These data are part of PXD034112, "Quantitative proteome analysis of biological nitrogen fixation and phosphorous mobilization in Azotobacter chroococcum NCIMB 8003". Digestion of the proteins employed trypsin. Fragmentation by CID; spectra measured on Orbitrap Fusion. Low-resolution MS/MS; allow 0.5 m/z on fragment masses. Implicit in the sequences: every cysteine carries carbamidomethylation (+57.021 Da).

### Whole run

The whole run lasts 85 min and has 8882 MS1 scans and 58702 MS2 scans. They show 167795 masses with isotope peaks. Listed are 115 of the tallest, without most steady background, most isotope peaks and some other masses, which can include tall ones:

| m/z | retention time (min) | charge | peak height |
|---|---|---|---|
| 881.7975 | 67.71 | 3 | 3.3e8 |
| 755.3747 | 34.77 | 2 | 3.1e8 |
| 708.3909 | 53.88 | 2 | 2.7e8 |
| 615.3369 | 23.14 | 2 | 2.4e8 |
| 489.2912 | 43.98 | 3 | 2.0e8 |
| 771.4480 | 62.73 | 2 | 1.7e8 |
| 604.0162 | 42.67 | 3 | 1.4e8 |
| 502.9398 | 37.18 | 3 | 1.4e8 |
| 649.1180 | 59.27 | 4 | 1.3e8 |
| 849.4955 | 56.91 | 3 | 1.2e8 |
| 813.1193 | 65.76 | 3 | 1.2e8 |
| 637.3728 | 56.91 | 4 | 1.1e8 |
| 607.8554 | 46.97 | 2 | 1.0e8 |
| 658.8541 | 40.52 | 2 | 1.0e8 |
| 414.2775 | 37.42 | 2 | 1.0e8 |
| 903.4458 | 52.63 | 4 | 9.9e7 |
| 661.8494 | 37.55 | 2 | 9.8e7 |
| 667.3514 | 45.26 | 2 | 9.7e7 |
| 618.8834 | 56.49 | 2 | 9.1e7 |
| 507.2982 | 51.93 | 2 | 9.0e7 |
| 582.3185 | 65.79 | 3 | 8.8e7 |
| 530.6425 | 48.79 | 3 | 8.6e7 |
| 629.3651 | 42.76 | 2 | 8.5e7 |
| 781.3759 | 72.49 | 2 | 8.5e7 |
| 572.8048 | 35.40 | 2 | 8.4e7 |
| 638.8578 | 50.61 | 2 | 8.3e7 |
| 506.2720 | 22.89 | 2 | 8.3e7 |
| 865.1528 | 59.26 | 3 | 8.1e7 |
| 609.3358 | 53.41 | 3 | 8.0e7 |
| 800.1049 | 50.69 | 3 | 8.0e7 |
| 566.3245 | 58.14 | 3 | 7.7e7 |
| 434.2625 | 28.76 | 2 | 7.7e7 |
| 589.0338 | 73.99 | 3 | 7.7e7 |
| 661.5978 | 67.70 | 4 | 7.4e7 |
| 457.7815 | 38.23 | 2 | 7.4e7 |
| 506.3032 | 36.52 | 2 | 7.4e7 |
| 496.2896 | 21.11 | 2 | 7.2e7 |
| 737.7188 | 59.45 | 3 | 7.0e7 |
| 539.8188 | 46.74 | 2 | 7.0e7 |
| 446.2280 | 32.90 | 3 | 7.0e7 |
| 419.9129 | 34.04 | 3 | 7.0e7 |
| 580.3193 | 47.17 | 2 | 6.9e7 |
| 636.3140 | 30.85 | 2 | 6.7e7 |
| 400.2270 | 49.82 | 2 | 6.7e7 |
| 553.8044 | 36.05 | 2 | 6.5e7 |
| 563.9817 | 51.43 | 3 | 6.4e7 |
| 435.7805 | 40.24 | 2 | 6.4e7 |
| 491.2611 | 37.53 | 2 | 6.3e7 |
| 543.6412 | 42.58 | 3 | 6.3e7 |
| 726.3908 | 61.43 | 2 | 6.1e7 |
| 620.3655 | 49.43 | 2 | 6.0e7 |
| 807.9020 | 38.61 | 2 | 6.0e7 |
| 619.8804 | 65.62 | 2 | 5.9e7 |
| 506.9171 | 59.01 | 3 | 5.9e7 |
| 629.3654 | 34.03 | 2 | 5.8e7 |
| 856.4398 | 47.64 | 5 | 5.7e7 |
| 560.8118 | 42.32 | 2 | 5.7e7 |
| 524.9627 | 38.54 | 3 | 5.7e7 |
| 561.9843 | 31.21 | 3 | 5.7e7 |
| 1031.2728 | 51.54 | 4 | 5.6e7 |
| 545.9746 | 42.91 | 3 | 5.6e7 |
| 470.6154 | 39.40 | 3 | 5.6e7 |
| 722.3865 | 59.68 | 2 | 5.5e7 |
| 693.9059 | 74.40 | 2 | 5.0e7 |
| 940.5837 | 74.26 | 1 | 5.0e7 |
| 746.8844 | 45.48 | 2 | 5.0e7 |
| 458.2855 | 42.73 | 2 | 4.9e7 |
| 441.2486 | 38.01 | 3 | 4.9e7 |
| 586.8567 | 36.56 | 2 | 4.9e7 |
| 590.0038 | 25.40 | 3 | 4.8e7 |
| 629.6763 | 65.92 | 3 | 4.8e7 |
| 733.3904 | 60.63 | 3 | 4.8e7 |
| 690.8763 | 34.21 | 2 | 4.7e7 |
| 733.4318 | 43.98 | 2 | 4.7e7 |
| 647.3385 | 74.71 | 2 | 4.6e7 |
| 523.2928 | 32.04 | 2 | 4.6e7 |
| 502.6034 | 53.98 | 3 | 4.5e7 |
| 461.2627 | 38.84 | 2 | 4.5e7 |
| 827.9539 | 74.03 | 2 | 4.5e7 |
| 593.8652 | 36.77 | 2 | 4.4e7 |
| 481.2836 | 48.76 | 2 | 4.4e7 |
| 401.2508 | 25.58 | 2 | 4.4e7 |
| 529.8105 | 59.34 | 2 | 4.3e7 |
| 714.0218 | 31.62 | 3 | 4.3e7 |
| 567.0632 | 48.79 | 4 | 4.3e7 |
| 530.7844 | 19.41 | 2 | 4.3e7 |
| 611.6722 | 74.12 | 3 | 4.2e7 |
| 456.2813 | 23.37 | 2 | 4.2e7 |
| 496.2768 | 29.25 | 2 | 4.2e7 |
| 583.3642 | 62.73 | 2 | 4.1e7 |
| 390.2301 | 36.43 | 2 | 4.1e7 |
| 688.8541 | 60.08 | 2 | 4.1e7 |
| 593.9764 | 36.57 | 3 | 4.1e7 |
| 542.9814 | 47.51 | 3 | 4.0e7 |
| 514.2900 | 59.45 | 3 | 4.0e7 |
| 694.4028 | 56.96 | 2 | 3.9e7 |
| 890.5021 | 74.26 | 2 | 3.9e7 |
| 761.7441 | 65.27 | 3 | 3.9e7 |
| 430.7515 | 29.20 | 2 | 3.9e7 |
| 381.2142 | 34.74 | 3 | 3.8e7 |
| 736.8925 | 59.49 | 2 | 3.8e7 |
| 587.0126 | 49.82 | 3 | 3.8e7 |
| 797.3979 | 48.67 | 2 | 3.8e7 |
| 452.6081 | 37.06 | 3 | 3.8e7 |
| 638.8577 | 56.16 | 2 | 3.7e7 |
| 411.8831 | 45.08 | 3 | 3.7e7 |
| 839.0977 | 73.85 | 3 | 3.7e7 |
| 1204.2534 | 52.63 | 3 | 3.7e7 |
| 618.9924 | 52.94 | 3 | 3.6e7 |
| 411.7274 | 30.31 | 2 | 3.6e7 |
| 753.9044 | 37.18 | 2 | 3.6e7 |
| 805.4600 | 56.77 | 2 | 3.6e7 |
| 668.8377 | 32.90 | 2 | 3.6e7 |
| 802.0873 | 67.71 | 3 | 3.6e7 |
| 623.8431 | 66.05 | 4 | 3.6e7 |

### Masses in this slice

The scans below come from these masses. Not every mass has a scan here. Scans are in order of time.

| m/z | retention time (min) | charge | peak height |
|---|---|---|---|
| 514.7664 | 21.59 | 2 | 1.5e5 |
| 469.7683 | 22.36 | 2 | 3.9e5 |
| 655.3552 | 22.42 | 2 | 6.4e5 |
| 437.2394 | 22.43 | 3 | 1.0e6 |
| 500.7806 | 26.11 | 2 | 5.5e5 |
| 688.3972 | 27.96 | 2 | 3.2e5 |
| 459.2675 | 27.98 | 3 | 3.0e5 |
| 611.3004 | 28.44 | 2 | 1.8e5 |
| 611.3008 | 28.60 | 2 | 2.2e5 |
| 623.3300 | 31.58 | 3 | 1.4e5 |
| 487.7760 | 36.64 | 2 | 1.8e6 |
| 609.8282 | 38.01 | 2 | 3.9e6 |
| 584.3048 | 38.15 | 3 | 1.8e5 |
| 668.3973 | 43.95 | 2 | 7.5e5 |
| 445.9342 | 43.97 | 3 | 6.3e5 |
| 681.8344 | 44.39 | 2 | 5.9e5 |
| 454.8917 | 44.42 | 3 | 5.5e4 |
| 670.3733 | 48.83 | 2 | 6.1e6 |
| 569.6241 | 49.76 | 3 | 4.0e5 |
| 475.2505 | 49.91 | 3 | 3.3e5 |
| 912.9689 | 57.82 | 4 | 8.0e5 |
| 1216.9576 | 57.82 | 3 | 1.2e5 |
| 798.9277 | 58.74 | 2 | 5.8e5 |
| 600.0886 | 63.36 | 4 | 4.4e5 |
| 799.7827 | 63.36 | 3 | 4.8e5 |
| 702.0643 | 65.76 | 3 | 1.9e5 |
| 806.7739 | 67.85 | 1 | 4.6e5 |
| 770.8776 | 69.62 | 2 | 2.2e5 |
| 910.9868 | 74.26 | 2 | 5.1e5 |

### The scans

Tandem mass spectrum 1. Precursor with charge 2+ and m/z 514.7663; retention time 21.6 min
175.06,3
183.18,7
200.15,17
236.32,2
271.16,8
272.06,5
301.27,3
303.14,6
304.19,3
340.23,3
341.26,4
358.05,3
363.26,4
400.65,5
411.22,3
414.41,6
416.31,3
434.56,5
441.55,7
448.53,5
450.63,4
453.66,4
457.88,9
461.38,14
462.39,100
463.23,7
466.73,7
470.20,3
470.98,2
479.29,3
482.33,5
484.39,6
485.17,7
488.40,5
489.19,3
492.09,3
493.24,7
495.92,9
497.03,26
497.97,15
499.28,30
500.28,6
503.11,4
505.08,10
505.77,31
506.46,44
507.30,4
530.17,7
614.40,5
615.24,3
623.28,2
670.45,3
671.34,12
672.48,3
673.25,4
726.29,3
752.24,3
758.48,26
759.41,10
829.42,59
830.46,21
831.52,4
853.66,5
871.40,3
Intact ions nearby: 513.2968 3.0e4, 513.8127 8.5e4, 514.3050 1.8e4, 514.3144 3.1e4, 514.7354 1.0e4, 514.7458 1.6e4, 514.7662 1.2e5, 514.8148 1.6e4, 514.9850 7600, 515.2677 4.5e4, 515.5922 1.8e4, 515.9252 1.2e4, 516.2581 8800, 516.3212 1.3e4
Top candidate: AQASGDPVGAR - near certain
Peaks accounted for:
y(9)+ 829.42
p-H2O++ 505.77
y(5)+ 499.28
y(8)+ 758.48
y(9)+ iso1 830.46
b(2)+ 200.15
y(7)+ 671.34
y(8)+ iso1 759.41
b(3)+ 271.16
b(6)+ 530.17
b(2)-NH3+ 183.18
y(5)+ iso1 500.28
y(3)+ 303.14
y(5)-NH3+ 482.33
y(6)+ 614.40
b(4)-H2O+ 340.23
b(8)+ 726.29
y(1)+ 175.06
y(7)+ iso1 672.48

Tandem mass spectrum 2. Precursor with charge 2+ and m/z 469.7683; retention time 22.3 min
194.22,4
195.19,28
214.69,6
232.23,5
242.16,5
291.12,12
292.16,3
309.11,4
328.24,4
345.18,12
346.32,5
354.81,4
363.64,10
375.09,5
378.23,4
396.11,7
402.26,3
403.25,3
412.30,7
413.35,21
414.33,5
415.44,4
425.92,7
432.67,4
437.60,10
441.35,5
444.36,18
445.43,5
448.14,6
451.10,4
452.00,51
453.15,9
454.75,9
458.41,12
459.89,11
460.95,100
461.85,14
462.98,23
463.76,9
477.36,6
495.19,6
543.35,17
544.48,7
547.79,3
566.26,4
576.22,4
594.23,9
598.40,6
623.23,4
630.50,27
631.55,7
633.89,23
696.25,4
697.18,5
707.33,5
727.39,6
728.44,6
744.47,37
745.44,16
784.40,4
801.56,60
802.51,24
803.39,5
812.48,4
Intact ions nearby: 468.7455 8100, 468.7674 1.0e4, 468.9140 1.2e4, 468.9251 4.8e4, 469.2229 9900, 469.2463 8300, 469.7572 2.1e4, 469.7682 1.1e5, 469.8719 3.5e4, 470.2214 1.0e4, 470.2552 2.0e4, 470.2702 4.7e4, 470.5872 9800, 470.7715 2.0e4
Top candidate: HGNSVVLGR - near certain
Peaks accounted for:
p-H2O++ 460.95
y(8)+ 801.56
y(7)+ 744.47
b(2)+ 195.19
y(6)+ 630.50
y(8)+ iso1 802.51
y(4)+ 444.36
y(5)+ 543.35
y(7)+ iso1 745.44
y(3)+ 345.18
b(3)-H2O+ 291.12
b(6)+ 594.23
y(5)+ iso1 544.48
b(4)+ 396.11
y(6)+ iso1 631.55
b(5)+ 495.19
b(5)-H2O+ 477.36
y(4)+ iso1 445.43
b(7)+ 707.33
y(2)+ 232.23
b(3)+ 309.11
y(3)-NH3+ 328.24
b(4)-H2O+ 378.23

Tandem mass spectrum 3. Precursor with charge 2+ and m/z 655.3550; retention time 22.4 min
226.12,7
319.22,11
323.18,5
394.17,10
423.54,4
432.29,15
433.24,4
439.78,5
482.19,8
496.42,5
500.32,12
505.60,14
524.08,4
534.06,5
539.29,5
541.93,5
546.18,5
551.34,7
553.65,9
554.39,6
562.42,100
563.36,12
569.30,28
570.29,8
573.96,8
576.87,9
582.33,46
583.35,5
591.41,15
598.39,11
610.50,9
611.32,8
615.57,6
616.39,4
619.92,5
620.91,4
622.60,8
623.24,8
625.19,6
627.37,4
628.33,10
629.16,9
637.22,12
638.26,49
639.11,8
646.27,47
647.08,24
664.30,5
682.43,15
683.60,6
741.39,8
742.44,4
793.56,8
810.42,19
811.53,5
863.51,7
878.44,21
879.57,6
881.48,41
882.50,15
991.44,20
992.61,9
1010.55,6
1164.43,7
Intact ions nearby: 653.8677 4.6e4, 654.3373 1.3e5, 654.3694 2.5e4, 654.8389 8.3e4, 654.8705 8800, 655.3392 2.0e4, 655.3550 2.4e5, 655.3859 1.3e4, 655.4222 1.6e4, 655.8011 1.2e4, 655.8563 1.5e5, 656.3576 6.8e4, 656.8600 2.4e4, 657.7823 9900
Top candidate: ADNKAQLHIGDK - near certain
Peaks accounted for:
y(10)++ 562.42
p-H2O++ 646.27
b(11)++ 582.33
y(8)+ 881.48
y(5)+ 569.30
b(8)+ 878.44
y(7)+ 810.42
y(6)+ 682.43
y(8)+ iso1 882.50
y(4)+ 432.29
y(9)++ 505.60
b(5)+ 500.32
y(3)+ 319.22
b(6)+ 628.33
b(7)+ 741.39
y(5)+ iso1 570.29
b(5)-H2O+ 482.19
y(5)-H2O+ 551.34
y(8)-H2O+ 863.51
y(6)+ iso1 683.60
b(8)+ iso1 879.57
y(7)+ iso1 811.53
y(6)-H2O+ 664.30
y(11)++ 619.92
b(7)+ iso1 742.44
y(4)+ iso1 433.24

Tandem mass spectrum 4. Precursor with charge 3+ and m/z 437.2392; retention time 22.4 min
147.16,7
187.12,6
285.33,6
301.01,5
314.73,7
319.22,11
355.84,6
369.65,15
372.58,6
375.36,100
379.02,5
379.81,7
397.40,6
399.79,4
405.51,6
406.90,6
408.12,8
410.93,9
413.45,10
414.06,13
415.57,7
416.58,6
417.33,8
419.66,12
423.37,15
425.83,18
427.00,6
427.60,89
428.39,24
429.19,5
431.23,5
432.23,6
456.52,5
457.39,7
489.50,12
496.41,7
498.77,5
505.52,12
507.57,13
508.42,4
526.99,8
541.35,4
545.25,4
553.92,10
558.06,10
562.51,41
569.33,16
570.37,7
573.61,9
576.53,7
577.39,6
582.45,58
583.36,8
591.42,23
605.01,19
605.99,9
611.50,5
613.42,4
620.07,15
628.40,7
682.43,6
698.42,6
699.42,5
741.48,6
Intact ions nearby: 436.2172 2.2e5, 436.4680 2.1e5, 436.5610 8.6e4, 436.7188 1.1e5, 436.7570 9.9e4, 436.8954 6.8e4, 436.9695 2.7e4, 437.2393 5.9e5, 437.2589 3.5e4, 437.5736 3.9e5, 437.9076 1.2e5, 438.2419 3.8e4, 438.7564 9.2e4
Same neutral mass as scan 3, at another charge and at about the same time. Recurring here: that scan's b(11)++, y(3)+, y(4)+, y(5)+, y(6)+, y(9)++, y(10)++ and y(11)++.
Top candidate: ADNKAQLHIGDK - near certain
Peaks accounted for:
y(10)+++ 375.36
b(11)++ 582.45
y(10)++ 562.51
y(5)+ 569.33
y(11)++ 620.07
y(9)++ 505.52
y(3)+ 319.22
b(6)+ 628.40
y(5)+ iso1 570.37
b(6)++ 314.73
y(1)+ 147.16
y(6)+ 682.43
y(4)+ 432.23
b(7)+ 741.48
b(2)+ 187.12

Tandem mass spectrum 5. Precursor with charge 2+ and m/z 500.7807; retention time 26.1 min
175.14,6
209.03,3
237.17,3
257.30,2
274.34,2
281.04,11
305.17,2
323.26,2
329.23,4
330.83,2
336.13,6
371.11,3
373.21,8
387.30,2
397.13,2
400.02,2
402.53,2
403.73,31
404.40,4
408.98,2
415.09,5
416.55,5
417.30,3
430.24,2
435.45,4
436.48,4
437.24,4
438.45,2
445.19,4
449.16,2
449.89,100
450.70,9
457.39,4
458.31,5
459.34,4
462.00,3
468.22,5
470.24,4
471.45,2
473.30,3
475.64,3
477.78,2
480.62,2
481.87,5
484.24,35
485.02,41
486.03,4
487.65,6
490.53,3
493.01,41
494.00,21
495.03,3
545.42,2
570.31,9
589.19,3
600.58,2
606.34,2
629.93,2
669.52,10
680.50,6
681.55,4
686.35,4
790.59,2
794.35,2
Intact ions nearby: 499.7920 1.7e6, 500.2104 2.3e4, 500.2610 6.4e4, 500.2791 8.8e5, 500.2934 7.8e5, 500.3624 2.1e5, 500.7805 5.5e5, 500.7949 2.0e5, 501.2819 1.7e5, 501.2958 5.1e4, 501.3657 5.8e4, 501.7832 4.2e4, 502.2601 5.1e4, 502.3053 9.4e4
Top candidate: unidentified

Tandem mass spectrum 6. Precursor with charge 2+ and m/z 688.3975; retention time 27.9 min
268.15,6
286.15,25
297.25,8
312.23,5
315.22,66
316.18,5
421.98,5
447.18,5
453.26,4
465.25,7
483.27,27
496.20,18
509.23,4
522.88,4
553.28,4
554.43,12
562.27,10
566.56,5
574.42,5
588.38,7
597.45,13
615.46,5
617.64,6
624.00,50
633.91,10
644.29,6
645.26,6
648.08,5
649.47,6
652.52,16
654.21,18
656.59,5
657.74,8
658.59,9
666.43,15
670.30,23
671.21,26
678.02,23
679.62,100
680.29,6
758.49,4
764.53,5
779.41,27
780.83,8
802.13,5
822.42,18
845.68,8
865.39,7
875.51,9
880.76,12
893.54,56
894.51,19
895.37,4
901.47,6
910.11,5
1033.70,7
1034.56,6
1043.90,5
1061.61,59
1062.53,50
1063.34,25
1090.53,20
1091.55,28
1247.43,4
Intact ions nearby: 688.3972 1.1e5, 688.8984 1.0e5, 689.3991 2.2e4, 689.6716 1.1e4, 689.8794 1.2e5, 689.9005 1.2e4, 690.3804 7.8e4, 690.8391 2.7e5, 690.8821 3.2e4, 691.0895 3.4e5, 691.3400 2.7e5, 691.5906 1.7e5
Top candidate: ERPLTPGAAPAPAK - near certain
Peaks accounted for:
p-H2O++ 679.62
y(3)+ 315.22
b(11)+ 1061.61
b(9)+ 893.54
b(11)+ iso1 1062.53
y(13)++ 624.00
y(9)+ 779.41
y(5)+ 483.27
b(2)+ 286.15
y(12)+ 1090.53
b(9)+ iso1 894.51
b(8)+ 822.42
b(4)+ 496.20
a(6)+ 666.43
b(5)+ 597.45
y(6)+ 554.43
b(9)-H2O+ 875.51
y(3)-H2O+ 297.25
y(5)-H2O+ 465.25
b(2)-H2O+ 268.15

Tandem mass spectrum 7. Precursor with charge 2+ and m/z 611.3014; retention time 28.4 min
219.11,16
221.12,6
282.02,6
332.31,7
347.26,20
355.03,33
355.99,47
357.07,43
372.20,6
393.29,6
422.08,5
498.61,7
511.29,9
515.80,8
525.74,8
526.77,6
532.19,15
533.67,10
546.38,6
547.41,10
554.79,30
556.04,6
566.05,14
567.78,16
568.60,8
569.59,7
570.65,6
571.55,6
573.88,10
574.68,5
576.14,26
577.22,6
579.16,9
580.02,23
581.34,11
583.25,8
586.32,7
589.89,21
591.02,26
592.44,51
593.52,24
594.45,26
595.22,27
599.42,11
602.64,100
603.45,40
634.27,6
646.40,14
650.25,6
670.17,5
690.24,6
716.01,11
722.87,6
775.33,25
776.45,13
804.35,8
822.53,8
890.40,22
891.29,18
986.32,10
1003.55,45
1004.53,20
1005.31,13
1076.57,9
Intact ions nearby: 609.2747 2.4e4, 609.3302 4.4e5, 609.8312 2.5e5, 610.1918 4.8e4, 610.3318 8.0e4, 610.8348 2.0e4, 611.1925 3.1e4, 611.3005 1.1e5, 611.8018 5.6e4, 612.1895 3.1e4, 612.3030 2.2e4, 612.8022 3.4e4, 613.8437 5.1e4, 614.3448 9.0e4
Top candidate: AM(+15.99)LDENGQSIK - near certain
Peaks accounted for:
p-H2O++ 602.64
y(9)+ 1003.55
b(5)+ 576.14
y(7)+ 775.33
y(8)+ 890.40
y(3)+ 347.26
y(9)+ iso1 1004.53
b(2)+ 219.11
y(5)+ 532.19
y(6)+ 646.40
y(7)+ iso1 776.45
b(3)+ 332.31
b(5)+ iso1 577.22
b(6)+ 690.24

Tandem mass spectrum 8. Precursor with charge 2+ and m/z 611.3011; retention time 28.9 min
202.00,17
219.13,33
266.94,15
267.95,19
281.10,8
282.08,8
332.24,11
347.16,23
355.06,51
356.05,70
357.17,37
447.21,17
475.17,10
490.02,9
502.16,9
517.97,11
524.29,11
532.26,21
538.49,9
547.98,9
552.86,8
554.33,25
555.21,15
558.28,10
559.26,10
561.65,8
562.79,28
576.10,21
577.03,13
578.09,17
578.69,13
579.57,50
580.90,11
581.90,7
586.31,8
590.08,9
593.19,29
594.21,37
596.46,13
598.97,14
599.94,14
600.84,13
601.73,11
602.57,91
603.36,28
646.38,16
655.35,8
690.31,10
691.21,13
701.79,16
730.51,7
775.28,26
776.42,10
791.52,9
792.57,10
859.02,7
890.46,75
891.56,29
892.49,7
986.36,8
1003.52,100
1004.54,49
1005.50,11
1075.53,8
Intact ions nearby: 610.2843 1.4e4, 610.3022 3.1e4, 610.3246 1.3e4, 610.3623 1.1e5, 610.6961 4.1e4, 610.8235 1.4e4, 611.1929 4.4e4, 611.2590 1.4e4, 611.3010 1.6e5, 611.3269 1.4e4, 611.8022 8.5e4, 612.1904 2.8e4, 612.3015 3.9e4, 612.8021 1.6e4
Same precursor as scan 7. Recurring here: scan 7's b(3)+, b(6)+, y(3)+, y(5)+, y(6)+, y(7)+, y(8)+ and y(9)+.
Top candidate: AM(+15.99)LDENGQSIK - near certain
Peaks accounted for:
y(9)+ 1003.52
p-H2O++ 602.57
y(8)+ 890.46
y(9)+ iso1 1004.54
b(2)+ 219.13
y(8)+ iso1 891.56
y(7)+ 775.28
y(3)+ 347.16
y(5)+ 532.26
b(4)+ 447.21
y(6)+ 646.38
y(5)++ 266.94
b(3)+ 332.24
b(6)+ 690.31
y(4)+ 475.17
b(5)-H2O+ 558.28
y(7)+ iso1 776.42
b(10)+ 1075.53

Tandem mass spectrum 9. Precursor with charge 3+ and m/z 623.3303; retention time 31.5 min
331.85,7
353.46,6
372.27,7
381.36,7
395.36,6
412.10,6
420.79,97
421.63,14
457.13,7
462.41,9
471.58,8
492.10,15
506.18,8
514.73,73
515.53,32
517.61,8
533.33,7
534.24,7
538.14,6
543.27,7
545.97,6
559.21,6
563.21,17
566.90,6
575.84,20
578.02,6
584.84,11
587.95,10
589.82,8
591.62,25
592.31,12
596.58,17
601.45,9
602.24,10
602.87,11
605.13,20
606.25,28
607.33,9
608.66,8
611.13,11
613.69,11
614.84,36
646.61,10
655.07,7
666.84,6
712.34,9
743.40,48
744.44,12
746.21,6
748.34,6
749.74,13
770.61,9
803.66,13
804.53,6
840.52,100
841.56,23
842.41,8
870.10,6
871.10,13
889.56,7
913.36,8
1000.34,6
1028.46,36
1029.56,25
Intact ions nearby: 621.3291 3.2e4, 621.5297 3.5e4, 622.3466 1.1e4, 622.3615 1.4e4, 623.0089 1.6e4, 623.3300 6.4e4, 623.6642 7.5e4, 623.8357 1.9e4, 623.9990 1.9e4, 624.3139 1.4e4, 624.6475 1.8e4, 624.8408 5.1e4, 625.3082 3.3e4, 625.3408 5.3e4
Top candidate: KLERDEAADPPALESAR - near certain
Peaks accounted for:
y(8)+ 840.52
y(8)++ 420.79
b(9)++ 514.73
y(7)+ 743.40
b(9)+ 1028.46
b(9)+ iso1 1029.56
y(8)+ iso1 841.56
b(10)++ 563.21
y(14)++ 749.74
y(7)+ iso1 744.44
y(12)++ 613.69
b(11)-H2O++ 602.87
y(4)+ 462.41
b(8)+ 913.36
y(7)++ 372.27

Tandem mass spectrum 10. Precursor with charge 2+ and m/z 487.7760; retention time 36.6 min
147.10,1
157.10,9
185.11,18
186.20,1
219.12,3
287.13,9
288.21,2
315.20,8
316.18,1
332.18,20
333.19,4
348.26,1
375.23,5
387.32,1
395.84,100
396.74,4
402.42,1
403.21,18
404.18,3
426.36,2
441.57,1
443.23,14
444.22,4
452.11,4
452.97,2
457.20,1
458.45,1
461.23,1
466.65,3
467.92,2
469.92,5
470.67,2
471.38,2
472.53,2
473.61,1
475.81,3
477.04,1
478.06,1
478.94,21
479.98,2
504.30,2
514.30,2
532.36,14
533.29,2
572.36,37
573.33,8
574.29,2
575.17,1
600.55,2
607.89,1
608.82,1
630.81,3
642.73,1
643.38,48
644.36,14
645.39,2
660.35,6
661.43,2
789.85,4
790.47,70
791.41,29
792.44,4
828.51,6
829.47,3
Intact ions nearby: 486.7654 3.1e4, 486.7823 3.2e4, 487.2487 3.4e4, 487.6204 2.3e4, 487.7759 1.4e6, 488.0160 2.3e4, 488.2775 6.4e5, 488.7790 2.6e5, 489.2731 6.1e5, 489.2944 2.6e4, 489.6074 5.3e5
Top candidate: ALFAEKPAQ - near certain
Peaks accounted for:
y(7)++ 395.84
y(7)+ 790.47
y(6)+ 643.38
y(5)+ 572.36
y(7)+ iso1 791.41
p-H2O++ 478.94
b(3)+ 332.18
b(4)+ 403.21
b(2)+ 185.11
y(6)+ iso1 644.36
y(4)+ 443.23
b(5)+ 532.36
y(5)++ 287.13
a(2)+ 157.10
y(5)+ iso1 573.33
y(3)+ 315.20
b(8)+ 828.51
b(6)+ 660.35
a(4)+ 375.23
y(4)+ iso1 444.22
b(4)+ iso1 404.18
b(8)+ iso1 829.47
b(6)+ iso1 661.43
a(5)+ 504.30
b(5)+ iso1 533.29

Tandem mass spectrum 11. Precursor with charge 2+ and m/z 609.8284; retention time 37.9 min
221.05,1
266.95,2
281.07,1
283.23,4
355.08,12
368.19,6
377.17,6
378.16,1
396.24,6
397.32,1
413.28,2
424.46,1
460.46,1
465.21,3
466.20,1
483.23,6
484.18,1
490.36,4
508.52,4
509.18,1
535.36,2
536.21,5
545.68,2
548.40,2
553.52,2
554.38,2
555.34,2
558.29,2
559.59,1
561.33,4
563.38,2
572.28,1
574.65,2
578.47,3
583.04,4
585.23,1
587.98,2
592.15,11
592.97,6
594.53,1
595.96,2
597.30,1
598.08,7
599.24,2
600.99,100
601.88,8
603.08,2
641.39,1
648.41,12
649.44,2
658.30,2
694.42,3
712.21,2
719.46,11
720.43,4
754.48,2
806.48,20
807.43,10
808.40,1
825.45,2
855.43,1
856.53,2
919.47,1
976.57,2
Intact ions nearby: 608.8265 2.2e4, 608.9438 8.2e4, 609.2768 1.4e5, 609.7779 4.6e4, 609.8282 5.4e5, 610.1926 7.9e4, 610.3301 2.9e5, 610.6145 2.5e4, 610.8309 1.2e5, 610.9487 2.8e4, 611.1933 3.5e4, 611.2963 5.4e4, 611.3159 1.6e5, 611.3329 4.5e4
Top candidate: QGGGLSASALTEK - near certain
Peaks accounted for:
p-H2O++ 600.99
y(8)+ 806.48
y(6)+ 648.41
y(7)+ 719.46
y(8)+ iso1 807.43
y(3)+ 377.17
b(5)-NH3+ 396.24
b(6)-NH3+ 483.23
y(7)+ iso1 720.43
y(4)+ 490.36
b(4)-NH3+ 283.23
y(5)+ 561.33
y(6)+ iso1 649.44
b(10)-NH3+ 825.45
b(5)+ 413.28
b(5)-NH3+ iso1 397.32
b(6)-NH3+ iso1 484.18
y(3)+ iso1 378.16

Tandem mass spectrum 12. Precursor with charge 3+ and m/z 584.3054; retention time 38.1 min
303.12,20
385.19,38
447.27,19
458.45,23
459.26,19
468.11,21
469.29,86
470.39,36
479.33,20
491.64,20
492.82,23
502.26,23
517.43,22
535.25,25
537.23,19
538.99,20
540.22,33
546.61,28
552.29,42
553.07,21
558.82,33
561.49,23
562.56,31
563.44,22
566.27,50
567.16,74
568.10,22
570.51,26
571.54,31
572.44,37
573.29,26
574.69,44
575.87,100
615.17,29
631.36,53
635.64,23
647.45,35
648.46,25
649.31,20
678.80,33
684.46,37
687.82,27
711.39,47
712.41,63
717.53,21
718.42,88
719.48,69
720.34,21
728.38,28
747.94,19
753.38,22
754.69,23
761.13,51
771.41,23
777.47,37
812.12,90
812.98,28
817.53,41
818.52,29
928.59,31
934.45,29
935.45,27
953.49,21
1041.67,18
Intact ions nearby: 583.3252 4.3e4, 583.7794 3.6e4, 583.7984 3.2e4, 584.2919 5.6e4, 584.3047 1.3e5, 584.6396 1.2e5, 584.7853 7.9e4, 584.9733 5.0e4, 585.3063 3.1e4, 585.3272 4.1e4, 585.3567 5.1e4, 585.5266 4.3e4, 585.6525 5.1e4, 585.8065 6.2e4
Top candidate: KNAAPDSSYVASLYHK - near certain
Peaks accounted for:
y(15)++ 812.12
y(6)+ 718.42
y(7)+ 817.53
b(4)+ 385.19
y(5)+ 647.45
b(9)+ 934.45
b(8)+ 771.41
y(11)++ 635.64
b(10)++ 517.43
b(8)-H2O+ 753.38
b(9)++ 468.11
y(3)+ 447.27

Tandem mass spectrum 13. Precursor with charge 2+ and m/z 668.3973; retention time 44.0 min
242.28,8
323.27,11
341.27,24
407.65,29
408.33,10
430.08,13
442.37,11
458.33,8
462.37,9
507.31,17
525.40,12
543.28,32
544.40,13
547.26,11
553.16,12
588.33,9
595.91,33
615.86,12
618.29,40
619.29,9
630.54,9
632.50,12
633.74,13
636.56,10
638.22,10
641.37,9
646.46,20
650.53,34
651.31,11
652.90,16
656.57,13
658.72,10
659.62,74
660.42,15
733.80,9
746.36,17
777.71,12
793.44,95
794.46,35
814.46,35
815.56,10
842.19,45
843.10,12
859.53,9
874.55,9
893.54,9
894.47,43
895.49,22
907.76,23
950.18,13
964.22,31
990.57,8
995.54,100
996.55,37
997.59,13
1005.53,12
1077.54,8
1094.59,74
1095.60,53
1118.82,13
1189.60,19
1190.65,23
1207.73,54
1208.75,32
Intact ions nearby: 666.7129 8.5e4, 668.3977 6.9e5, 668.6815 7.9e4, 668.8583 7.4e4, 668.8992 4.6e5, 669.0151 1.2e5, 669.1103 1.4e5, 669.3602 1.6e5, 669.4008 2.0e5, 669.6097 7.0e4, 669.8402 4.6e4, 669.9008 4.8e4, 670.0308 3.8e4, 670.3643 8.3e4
Top candidate: KLVTTPAYMLAK - near certain
Peaks accounted for:
y(9)+ 995.54
y(7)+ 793.44
p-H2O++ 659.62
y(10)+ 1094.59
y(11)+ 1207.73
y(10)+ iso1 1095.60
y(8)+ 894.47
y(9)+ iso1 996.55
y(7)+ iso1 794.46
b(5)+ 543.28
y(11)+ iso1 1208.75
b(3)+ 341.27
y(11)-NH3+ 1190.65
y(8)+ iso1 895.49
b(11)+ 1189.60
b(5)+ iso1 544.40
b(9)+ 1005.53
b(5)-H2O+ 525.40
b(3)-H2O+ 323.27
b(4)+ 442.37
b(8)+ 874.55
y(4)+ 462.37
y(10)-NH3+ 1077.54
b(2)+ 242.28

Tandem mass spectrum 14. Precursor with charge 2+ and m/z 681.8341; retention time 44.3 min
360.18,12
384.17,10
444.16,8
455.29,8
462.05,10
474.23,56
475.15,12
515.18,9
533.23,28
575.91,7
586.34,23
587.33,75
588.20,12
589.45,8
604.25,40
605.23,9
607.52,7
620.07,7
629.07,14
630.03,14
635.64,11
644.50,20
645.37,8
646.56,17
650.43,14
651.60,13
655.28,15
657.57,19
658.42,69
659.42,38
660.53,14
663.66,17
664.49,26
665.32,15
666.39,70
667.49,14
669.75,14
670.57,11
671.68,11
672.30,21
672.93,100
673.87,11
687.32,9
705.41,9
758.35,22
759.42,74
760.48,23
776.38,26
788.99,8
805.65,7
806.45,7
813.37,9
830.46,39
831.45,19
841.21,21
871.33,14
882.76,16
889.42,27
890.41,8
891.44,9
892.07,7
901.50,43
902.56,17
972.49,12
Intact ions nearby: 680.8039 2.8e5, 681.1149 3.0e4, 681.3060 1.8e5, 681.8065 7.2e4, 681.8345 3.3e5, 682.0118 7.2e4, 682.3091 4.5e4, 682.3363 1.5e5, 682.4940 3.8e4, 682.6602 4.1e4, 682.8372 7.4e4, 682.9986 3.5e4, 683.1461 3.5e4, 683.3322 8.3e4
Top candidate: GDMSAAATALNNAR - near certain
Peaks accounted for:
p-H2O++ 672.93
y(5)+ 587.33
y(7)+ 759.42
y(6)+ 658.42
y(4)+ 474.23
y(9)+ 901.50
b(7)+ 604.25
y(8)+ 830.46
y(6)+ iso1 659.42
b(6)+ 533.23
b(10)+ 889.42
b(9)+ 776.38
y(7)+ iso1 760.48
b(9)-H2O+ 758.35
y(8)+ iso1 831.45
y(9)+ iso1 902.56
y(3)+ 360.18
y(4)+ iso1 475.15
y(10)+ 972.49
y(5)+ iso1 588.20
b(5)+ 462.05
b(7)+ iso1 605.23
b(8)-H2O+ 687.32
b(6)-H2O+ 515.18
b(10)+ iso1 890.41
b(5)-H2O+ 444.16

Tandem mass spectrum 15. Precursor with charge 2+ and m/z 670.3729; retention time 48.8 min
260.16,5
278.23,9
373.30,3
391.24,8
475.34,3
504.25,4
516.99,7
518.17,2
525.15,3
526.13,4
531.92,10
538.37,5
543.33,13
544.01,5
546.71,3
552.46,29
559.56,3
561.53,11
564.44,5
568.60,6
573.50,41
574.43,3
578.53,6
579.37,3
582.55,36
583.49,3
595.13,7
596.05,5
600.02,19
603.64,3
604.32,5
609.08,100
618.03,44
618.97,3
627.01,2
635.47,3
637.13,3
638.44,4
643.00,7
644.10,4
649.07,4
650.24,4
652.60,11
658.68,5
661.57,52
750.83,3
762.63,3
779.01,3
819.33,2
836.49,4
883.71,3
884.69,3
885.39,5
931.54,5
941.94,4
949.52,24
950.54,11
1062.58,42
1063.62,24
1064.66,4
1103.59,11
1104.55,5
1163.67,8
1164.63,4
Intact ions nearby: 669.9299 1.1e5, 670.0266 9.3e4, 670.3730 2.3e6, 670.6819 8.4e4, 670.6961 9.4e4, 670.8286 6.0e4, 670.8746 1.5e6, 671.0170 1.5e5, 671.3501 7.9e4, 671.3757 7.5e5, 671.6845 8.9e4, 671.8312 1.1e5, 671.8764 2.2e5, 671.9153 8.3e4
Top candidate: ALAGEHVGTIITAS - likely; alternatively ALAGEHVGTLITAS - long shot
These differ only by I and L, which have the same mass.
Peaks accounted for, assuming the first:
p-H2O++ 661.57
b(13)++ 618.03
b(11)+ 1062.58
b(12)-H2O++ 573.50
b(12)++ 582.55
b(11)+ iso1 1063.62
b(10)+ 949.52
b(10)+ iso1 950.54
b(11)++ 531.92
y(3)+ 278.23
y(4)+ 391.24
b(12)+ 1163.67
b(10)-H2O+ 931.54
y(3)-H2O+ 260.16
b(12)+ iso1 1164.63
b(9)+ 836.49
y(5)+ 504.25
y(4)-H2O+ 373.30

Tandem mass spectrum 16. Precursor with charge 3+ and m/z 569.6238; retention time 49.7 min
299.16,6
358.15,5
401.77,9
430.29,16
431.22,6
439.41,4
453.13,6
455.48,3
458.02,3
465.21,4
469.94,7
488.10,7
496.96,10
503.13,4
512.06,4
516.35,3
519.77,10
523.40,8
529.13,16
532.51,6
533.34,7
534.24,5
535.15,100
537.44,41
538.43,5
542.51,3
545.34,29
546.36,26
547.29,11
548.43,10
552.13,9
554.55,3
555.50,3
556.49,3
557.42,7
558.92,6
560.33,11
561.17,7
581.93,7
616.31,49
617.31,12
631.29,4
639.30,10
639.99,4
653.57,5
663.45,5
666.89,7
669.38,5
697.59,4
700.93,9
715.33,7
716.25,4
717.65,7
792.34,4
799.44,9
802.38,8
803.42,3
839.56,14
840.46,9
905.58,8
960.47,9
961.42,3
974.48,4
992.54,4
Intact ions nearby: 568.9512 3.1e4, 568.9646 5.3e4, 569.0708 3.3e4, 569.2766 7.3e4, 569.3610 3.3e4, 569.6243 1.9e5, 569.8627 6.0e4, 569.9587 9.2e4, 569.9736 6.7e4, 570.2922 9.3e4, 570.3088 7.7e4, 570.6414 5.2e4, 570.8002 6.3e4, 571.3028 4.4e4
Top candidate: YRIDDEISVADPASR - near certain
Peaks accounted for:
y(6)+ 616.31
b(9)-H2O++ 537.44
y(5)+ 545.34
y(4)+ 430.29
y(6)+ iso1 617.31
b(11)++ 639.30
b(8)++ 496.96
y(8)++ 401.77
b(7)+ 905.58
y(8)+ 802.38
b(10)++ 581.93
y(7)+ 715.33
y(4)+ iso1 431.22
b(5)+ 663.45
b(8)+ 992.54
b(6)+ 792.34
y(8)+ iso1 803.42

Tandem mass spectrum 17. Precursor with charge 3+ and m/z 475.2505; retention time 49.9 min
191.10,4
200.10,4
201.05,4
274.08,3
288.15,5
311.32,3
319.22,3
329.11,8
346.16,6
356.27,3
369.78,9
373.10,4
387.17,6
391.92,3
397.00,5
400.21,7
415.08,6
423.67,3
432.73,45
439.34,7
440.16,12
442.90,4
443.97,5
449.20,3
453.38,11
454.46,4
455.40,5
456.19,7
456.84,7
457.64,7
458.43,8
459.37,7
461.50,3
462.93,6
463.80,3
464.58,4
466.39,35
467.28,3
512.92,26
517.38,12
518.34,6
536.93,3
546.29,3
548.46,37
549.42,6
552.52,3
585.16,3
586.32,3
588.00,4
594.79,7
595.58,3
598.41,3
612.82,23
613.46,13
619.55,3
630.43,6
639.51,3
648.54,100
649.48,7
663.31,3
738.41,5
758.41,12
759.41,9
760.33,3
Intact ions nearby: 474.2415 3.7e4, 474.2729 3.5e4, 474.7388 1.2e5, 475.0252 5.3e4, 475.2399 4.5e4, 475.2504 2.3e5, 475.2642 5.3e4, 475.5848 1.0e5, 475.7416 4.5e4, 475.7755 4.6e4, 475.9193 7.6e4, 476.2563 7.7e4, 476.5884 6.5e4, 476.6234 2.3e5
Top candidate: GAAEAIEAIAHGDAK - near certain
Peaks accounted for:
y(13)++ 648.54
y(13)+++ 432.73
y(11)++ 548.46
y(10)++ 512.92
y(12)++ 612.82
b(10)-H2O++ 440.16
b(4)+ 329.11
b(5)+ 400.21
y(6)+ 598.41

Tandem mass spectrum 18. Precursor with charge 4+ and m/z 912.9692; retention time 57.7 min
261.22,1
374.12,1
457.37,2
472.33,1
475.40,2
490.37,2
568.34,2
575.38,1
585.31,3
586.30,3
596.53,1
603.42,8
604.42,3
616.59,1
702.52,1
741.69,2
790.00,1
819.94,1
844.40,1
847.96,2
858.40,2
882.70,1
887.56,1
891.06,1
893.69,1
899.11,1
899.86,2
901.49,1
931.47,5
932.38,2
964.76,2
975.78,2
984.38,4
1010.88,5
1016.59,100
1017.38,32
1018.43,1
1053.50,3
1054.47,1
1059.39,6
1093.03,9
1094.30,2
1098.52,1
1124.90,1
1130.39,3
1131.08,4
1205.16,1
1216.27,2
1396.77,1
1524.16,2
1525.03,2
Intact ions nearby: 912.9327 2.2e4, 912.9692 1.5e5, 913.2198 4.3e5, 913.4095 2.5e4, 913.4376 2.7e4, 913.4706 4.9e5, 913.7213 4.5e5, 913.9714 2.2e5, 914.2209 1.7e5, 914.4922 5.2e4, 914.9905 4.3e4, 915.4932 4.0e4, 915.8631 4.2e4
Top candidate: IFITQPGTPSAETCIAYCKPAERNPDDTALALK - very likely
Peaks accounted for:
y(28)+++ or y(18)++ 1016.59
y(30)+++ 1093.03
b(5)+ 603.42
y(25)+++ 931.47
b(5)-NH3+ 586.30
y(31)+++ 1130.39
b(5)-H2O+ 585.31
b(5)+ iso1 604.42

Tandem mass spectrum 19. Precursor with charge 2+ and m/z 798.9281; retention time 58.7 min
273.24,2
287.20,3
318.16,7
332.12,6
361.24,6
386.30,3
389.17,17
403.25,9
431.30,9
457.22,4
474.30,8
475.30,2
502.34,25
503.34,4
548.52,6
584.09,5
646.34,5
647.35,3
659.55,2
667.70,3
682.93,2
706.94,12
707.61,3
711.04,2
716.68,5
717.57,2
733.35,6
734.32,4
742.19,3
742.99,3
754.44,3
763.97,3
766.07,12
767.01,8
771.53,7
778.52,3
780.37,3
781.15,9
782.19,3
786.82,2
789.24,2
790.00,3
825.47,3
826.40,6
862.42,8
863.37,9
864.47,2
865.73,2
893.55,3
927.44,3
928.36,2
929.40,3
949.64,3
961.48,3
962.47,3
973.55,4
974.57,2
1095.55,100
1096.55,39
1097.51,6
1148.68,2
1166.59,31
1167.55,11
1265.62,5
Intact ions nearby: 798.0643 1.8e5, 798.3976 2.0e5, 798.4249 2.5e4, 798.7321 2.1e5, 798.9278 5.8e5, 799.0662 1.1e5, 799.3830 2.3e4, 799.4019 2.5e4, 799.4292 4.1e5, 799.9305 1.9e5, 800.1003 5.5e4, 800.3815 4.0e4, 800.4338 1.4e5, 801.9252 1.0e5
Top candidate: IAFVAPATDYVASSGK - near certain
Peaks accounted for:
y(11)+ 1095.55
y(11)+ iso1 1096.55
y(12)+ 1166.59
b(5)+ 502.34
y(14)++ 706.94
y(12)+ iso1 1167.55
a(4)+ 403.25
b(4)+ 431.30
a(5)+ 474.30
b(8)+ 771.53
y(8)+ 826.40
b(3)+ 332.12
y(4)-NH3+ 361.24
y(13)+ 1265.62
b(5)+ iso1 503.34
p-H2O++ 790.00
y(9)+ 927.44
y(9)+ iso1 928.36
y(3)-H2O+ 273.24

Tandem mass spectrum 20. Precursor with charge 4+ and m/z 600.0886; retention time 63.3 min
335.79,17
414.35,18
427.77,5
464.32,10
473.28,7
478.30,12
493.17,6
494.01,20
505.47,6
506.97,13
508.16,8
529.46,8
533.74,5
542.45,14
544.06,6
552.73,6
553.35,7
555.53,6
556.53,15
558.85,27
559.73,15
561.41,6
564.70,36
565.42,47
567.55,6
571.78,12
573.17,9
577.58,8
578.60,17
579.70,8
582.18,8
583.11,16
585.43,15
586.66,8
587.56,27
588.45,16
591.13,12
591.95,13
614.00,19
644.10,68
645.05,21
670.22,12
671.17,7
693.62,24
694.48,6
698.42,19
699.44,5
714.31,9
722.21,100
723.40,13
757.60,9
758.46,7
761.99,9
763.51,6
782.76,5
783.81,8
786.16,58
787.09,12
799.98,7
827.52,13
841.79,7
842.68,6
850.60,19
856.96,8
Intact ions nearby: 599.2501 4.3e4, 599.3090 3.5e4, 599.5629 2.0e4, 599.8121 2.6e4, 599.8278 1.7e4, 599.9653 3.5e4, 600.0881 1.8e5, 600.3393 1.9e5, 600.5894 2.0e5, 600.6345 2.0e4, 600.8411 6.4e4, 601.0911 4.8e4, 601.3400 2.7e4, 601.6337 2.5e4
Top candidate: IGREEIEGAGVLSREDIVDVLK - near certain
Peaks accounted for:
y(13)++ 722.21
y(11)++ 644.10
y(15)++ 786.16
y(10)++ 587.56
y(12)++ 693.62
b(6)+ 698.42
y(16)++ 850.60
b(7)++ 414.35
b(5)+ 585.43
b(11)++ 556.53
b(10)++ 506.97
b(7)+ 827.52
b(9)++ 478.30
y(14)++ 757.60
y(5)+ 573.17
b(6)+ iso1 699.44

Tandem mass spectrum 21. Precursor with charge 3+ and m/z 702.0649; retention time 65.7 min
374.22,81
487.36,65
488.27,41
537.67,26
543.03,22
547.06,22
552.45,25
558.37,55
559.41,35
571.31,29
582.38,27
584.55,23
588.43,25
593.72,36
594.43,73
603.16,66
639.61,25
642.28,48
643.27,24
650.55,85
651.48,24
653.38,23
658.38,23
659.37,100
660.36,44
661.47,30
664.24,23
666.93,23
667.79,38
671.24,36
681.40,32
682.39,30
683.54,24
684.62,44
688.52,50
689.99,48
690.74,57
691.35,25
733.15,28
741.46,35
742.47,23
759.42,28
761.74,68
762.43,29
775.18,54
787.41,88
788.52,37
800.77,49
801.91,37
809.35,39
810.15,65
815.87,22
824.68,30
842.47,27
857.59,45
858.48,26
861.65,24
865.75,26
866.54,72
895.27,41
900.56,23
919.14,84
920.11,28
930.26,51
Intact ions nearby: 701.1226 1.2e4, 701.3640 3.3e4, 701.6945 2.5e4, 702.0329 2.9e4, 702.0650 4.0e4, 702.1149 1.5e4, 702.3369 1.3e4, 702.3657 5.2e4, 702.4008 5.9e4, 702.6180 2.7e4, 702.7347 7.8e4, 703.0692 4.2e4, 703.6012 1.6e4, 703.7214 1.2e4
Top candidate: LGLPHDSAAQLTLQTALGAAR - very likely
Peaks accounted for:
y(7)+ 659.37
y(8)+ 787.41
y(4)+ 374.22
b(12)++ 603.16
y(5)+ 487.36
y(6)+ 558.37
b(19)++ 930.26
y(7)+ iso1 660.36
b(16)++ 809.35
y(8)+ iso1 788.52
b(11)++ 552.45
y(9)+ 900.56

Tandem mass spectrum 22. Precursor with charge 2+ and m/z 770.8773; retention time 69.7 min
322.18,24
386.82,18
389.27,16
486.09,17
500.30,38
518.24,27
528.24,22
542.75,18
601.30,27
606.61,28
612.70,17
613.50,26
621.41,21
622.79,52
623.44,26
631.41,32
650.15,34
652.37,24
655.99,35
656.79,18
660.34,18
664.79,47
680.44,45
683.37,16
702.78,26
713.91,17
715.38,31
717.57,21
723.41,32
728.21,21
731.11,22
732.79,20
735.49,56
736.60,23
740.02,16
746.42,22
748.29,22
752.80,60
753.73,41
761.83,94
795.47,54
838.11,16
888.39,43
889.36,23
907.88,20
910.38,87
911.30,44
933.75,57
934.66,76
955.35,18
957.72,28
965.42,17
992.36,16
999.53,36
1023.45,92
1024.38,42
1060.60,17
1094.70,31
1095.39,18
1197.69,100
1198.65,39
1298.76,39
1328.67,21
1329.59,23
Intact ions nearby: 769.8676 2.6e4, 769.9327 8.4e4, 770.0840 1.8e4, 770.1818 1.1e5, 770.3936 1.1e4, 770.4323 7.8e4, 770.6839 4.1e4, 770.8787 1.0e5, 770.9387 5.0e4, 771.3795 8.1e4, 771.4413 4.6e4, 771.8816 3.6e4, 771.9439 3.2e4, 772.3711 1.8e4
Top candidate: VLSFALDDGDADFR - near certain
Peaks accounted for:
p-H2O++ 761.83
y(9)+ 1023.45
y(8)+ 910.38
y(7)+ 795.47
y(12)++ 664.79
y(6)+ 680.44
y(8)+ iso1 911.30
y(9)+ iso1 1024.38
b(5)-H2O+ 500.30
b(6)+ 631.41
y(10)+ 1094.70
b(5)+ 518.24
y(5)+ 623.44
b(6)-H2O+ 613.50
y(2)+ 322.18
b(7)+ 746.42
y(11)++ 621.41
y(12)+ 1328.67

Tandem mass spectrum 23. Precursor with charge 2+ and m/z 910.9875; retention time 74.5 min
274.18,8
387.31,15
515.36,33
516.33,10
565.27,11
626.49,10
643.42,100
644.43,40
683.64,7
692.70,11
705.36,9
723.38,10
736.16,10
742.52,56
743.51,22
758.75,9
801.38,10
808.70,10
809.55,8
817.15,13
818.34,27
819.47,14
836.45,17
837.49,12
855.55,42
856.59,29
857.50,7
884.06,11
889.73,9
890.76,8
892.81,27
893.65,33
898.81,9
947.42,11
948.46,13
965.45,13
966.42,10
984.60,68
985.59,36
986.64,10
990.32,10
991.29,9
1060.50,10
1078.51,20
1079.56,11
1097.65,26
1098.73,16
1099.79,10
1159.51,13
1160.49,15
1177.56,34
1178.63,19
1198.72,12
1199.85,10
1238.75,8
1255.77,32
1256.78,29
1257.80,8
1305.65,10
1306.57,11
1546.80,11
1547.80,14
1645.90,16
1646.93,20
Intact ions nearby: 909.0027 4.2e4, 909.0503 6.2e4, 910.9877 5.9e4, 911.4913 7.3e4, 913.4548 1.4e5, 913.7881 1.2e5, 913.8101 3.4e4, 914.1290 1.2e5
Top candidate: ADYSQGTLELVQQLVR at M+1 - very likely
Peaks accounted for:
y(5)+ 643.42
y(8)+ 984.60
y(6)+ 742.52
y(7)+ 855.55
y(5)+ iso1 644.43
y(8)+ iso1 985.59
b(11)+ 1177.56
y(4)+ 515.36
y(11)+ 1255.77
y(11)+ iso1 1256.78
y(7)+ iso1 856.59
b(8)-H2O+ 818.34
y(9)+ 1097.65
y(6)+ iso1 743.51
b(10)+ 1078.51
b(11)+ iso1 1178.63
b(8)+ 836.45
y(9)+ iso1 1098.73
b(15)+ 1645.90
b(11)-NH3+ 1160.49
y(3)+ 387.31
b(8)-H2O+ iso1 819.47
b(9)+ 965.45
b(11)-H2O+ 1159.51
b(9)-NH3+ 948.46
y(10)+ 1198.72
b(9)-H2O+ 947.42
b(14)+ 1546.80
y(12)++ 692.70
b(10)+ iso1 1079.56
b(5)+ 565.27
y(4)+ iso1 516.33
b(12)+ 1305.65
b(7)+ 723.38
y(13)++ 736.16
b(9)+ iso1 966.42
y(10)+ iso1 1199.85
b(10)-H2O+ 1060.50
b(7)-H2O+ 705.36
y(2)+ 274.18
y(11)-NH3+ 1238.75
y(12)-H2O++ 683.64

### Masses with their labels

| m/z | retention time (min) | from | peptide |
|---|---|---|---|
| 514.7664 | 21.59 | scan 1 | AQASGDPVGAR |
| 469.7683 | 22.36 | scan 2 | HGNSVVLGR |
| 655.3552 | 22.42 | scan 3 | ADNKAQLHIGDK |
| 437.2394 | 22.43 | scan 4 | ADNKAQLHIGDK |
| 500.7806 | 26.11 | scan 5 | unlabelled |
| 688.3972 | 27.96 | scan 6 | ERPLTPGAAPAPAK |
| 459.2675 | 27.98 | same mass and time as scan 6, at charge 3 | ERPLTPGAAPAPAK |
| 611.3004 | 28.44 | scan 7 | AM(+15.99)LDENGQSIK |
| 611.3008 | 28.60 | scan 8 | AM(+15.99)LDENGQSIK |
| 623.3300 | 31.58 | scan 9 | KLERDEAADPPALESAR |
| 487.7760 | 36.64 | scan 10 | ALFAEKPAQ |
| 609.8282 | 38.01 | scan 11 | QGGGLSASALTEK |
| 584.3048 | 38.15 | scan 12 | KNAAPDSSYVASLYHK |
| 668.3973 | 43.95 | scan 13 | KLVTTPAYMLAK |
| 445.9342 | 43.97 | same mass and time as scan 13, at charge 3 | KLVTTPAYMLAK |
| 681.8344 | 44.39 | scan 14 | GDMSAAATALNNAR |
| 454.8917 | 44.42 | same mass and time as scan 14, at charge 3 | GDMSAAATALNNAR |
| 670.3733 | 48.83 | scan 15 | ALAGEHVGTIITAS (I or L uncertain) |
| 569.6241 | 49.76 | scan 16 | YRIDDEISVADPASR |
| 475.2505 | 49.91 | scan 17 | GAAEAIEAIAHGDAK |
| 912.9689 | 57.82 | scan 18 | IFITQPGTPSAETCIAYCKPAERNPDDTALALK |
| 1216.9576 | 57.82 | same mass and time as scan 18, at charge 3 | IFITQPGTPSAETCIAYCKPAERNPDDTALALK |
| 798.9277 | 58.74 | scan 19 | IAFVAPATDYVASSGK |
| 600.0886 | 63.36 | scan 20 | IGREEIEGAGVLSREDIVDVLK |
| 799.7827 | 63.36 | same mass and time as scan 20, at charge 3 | IGREEIEGAGVLSREDIVDVLK |
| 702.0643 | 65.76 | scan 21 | LGLPHDSAAQLTLQTALGAAR |
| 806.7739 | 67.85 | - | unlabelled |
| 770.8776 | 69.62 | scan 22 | VLSFALDDGDADFR |
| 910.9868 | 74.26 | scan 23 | ADYSQGTLELVQQLVR at M+1 |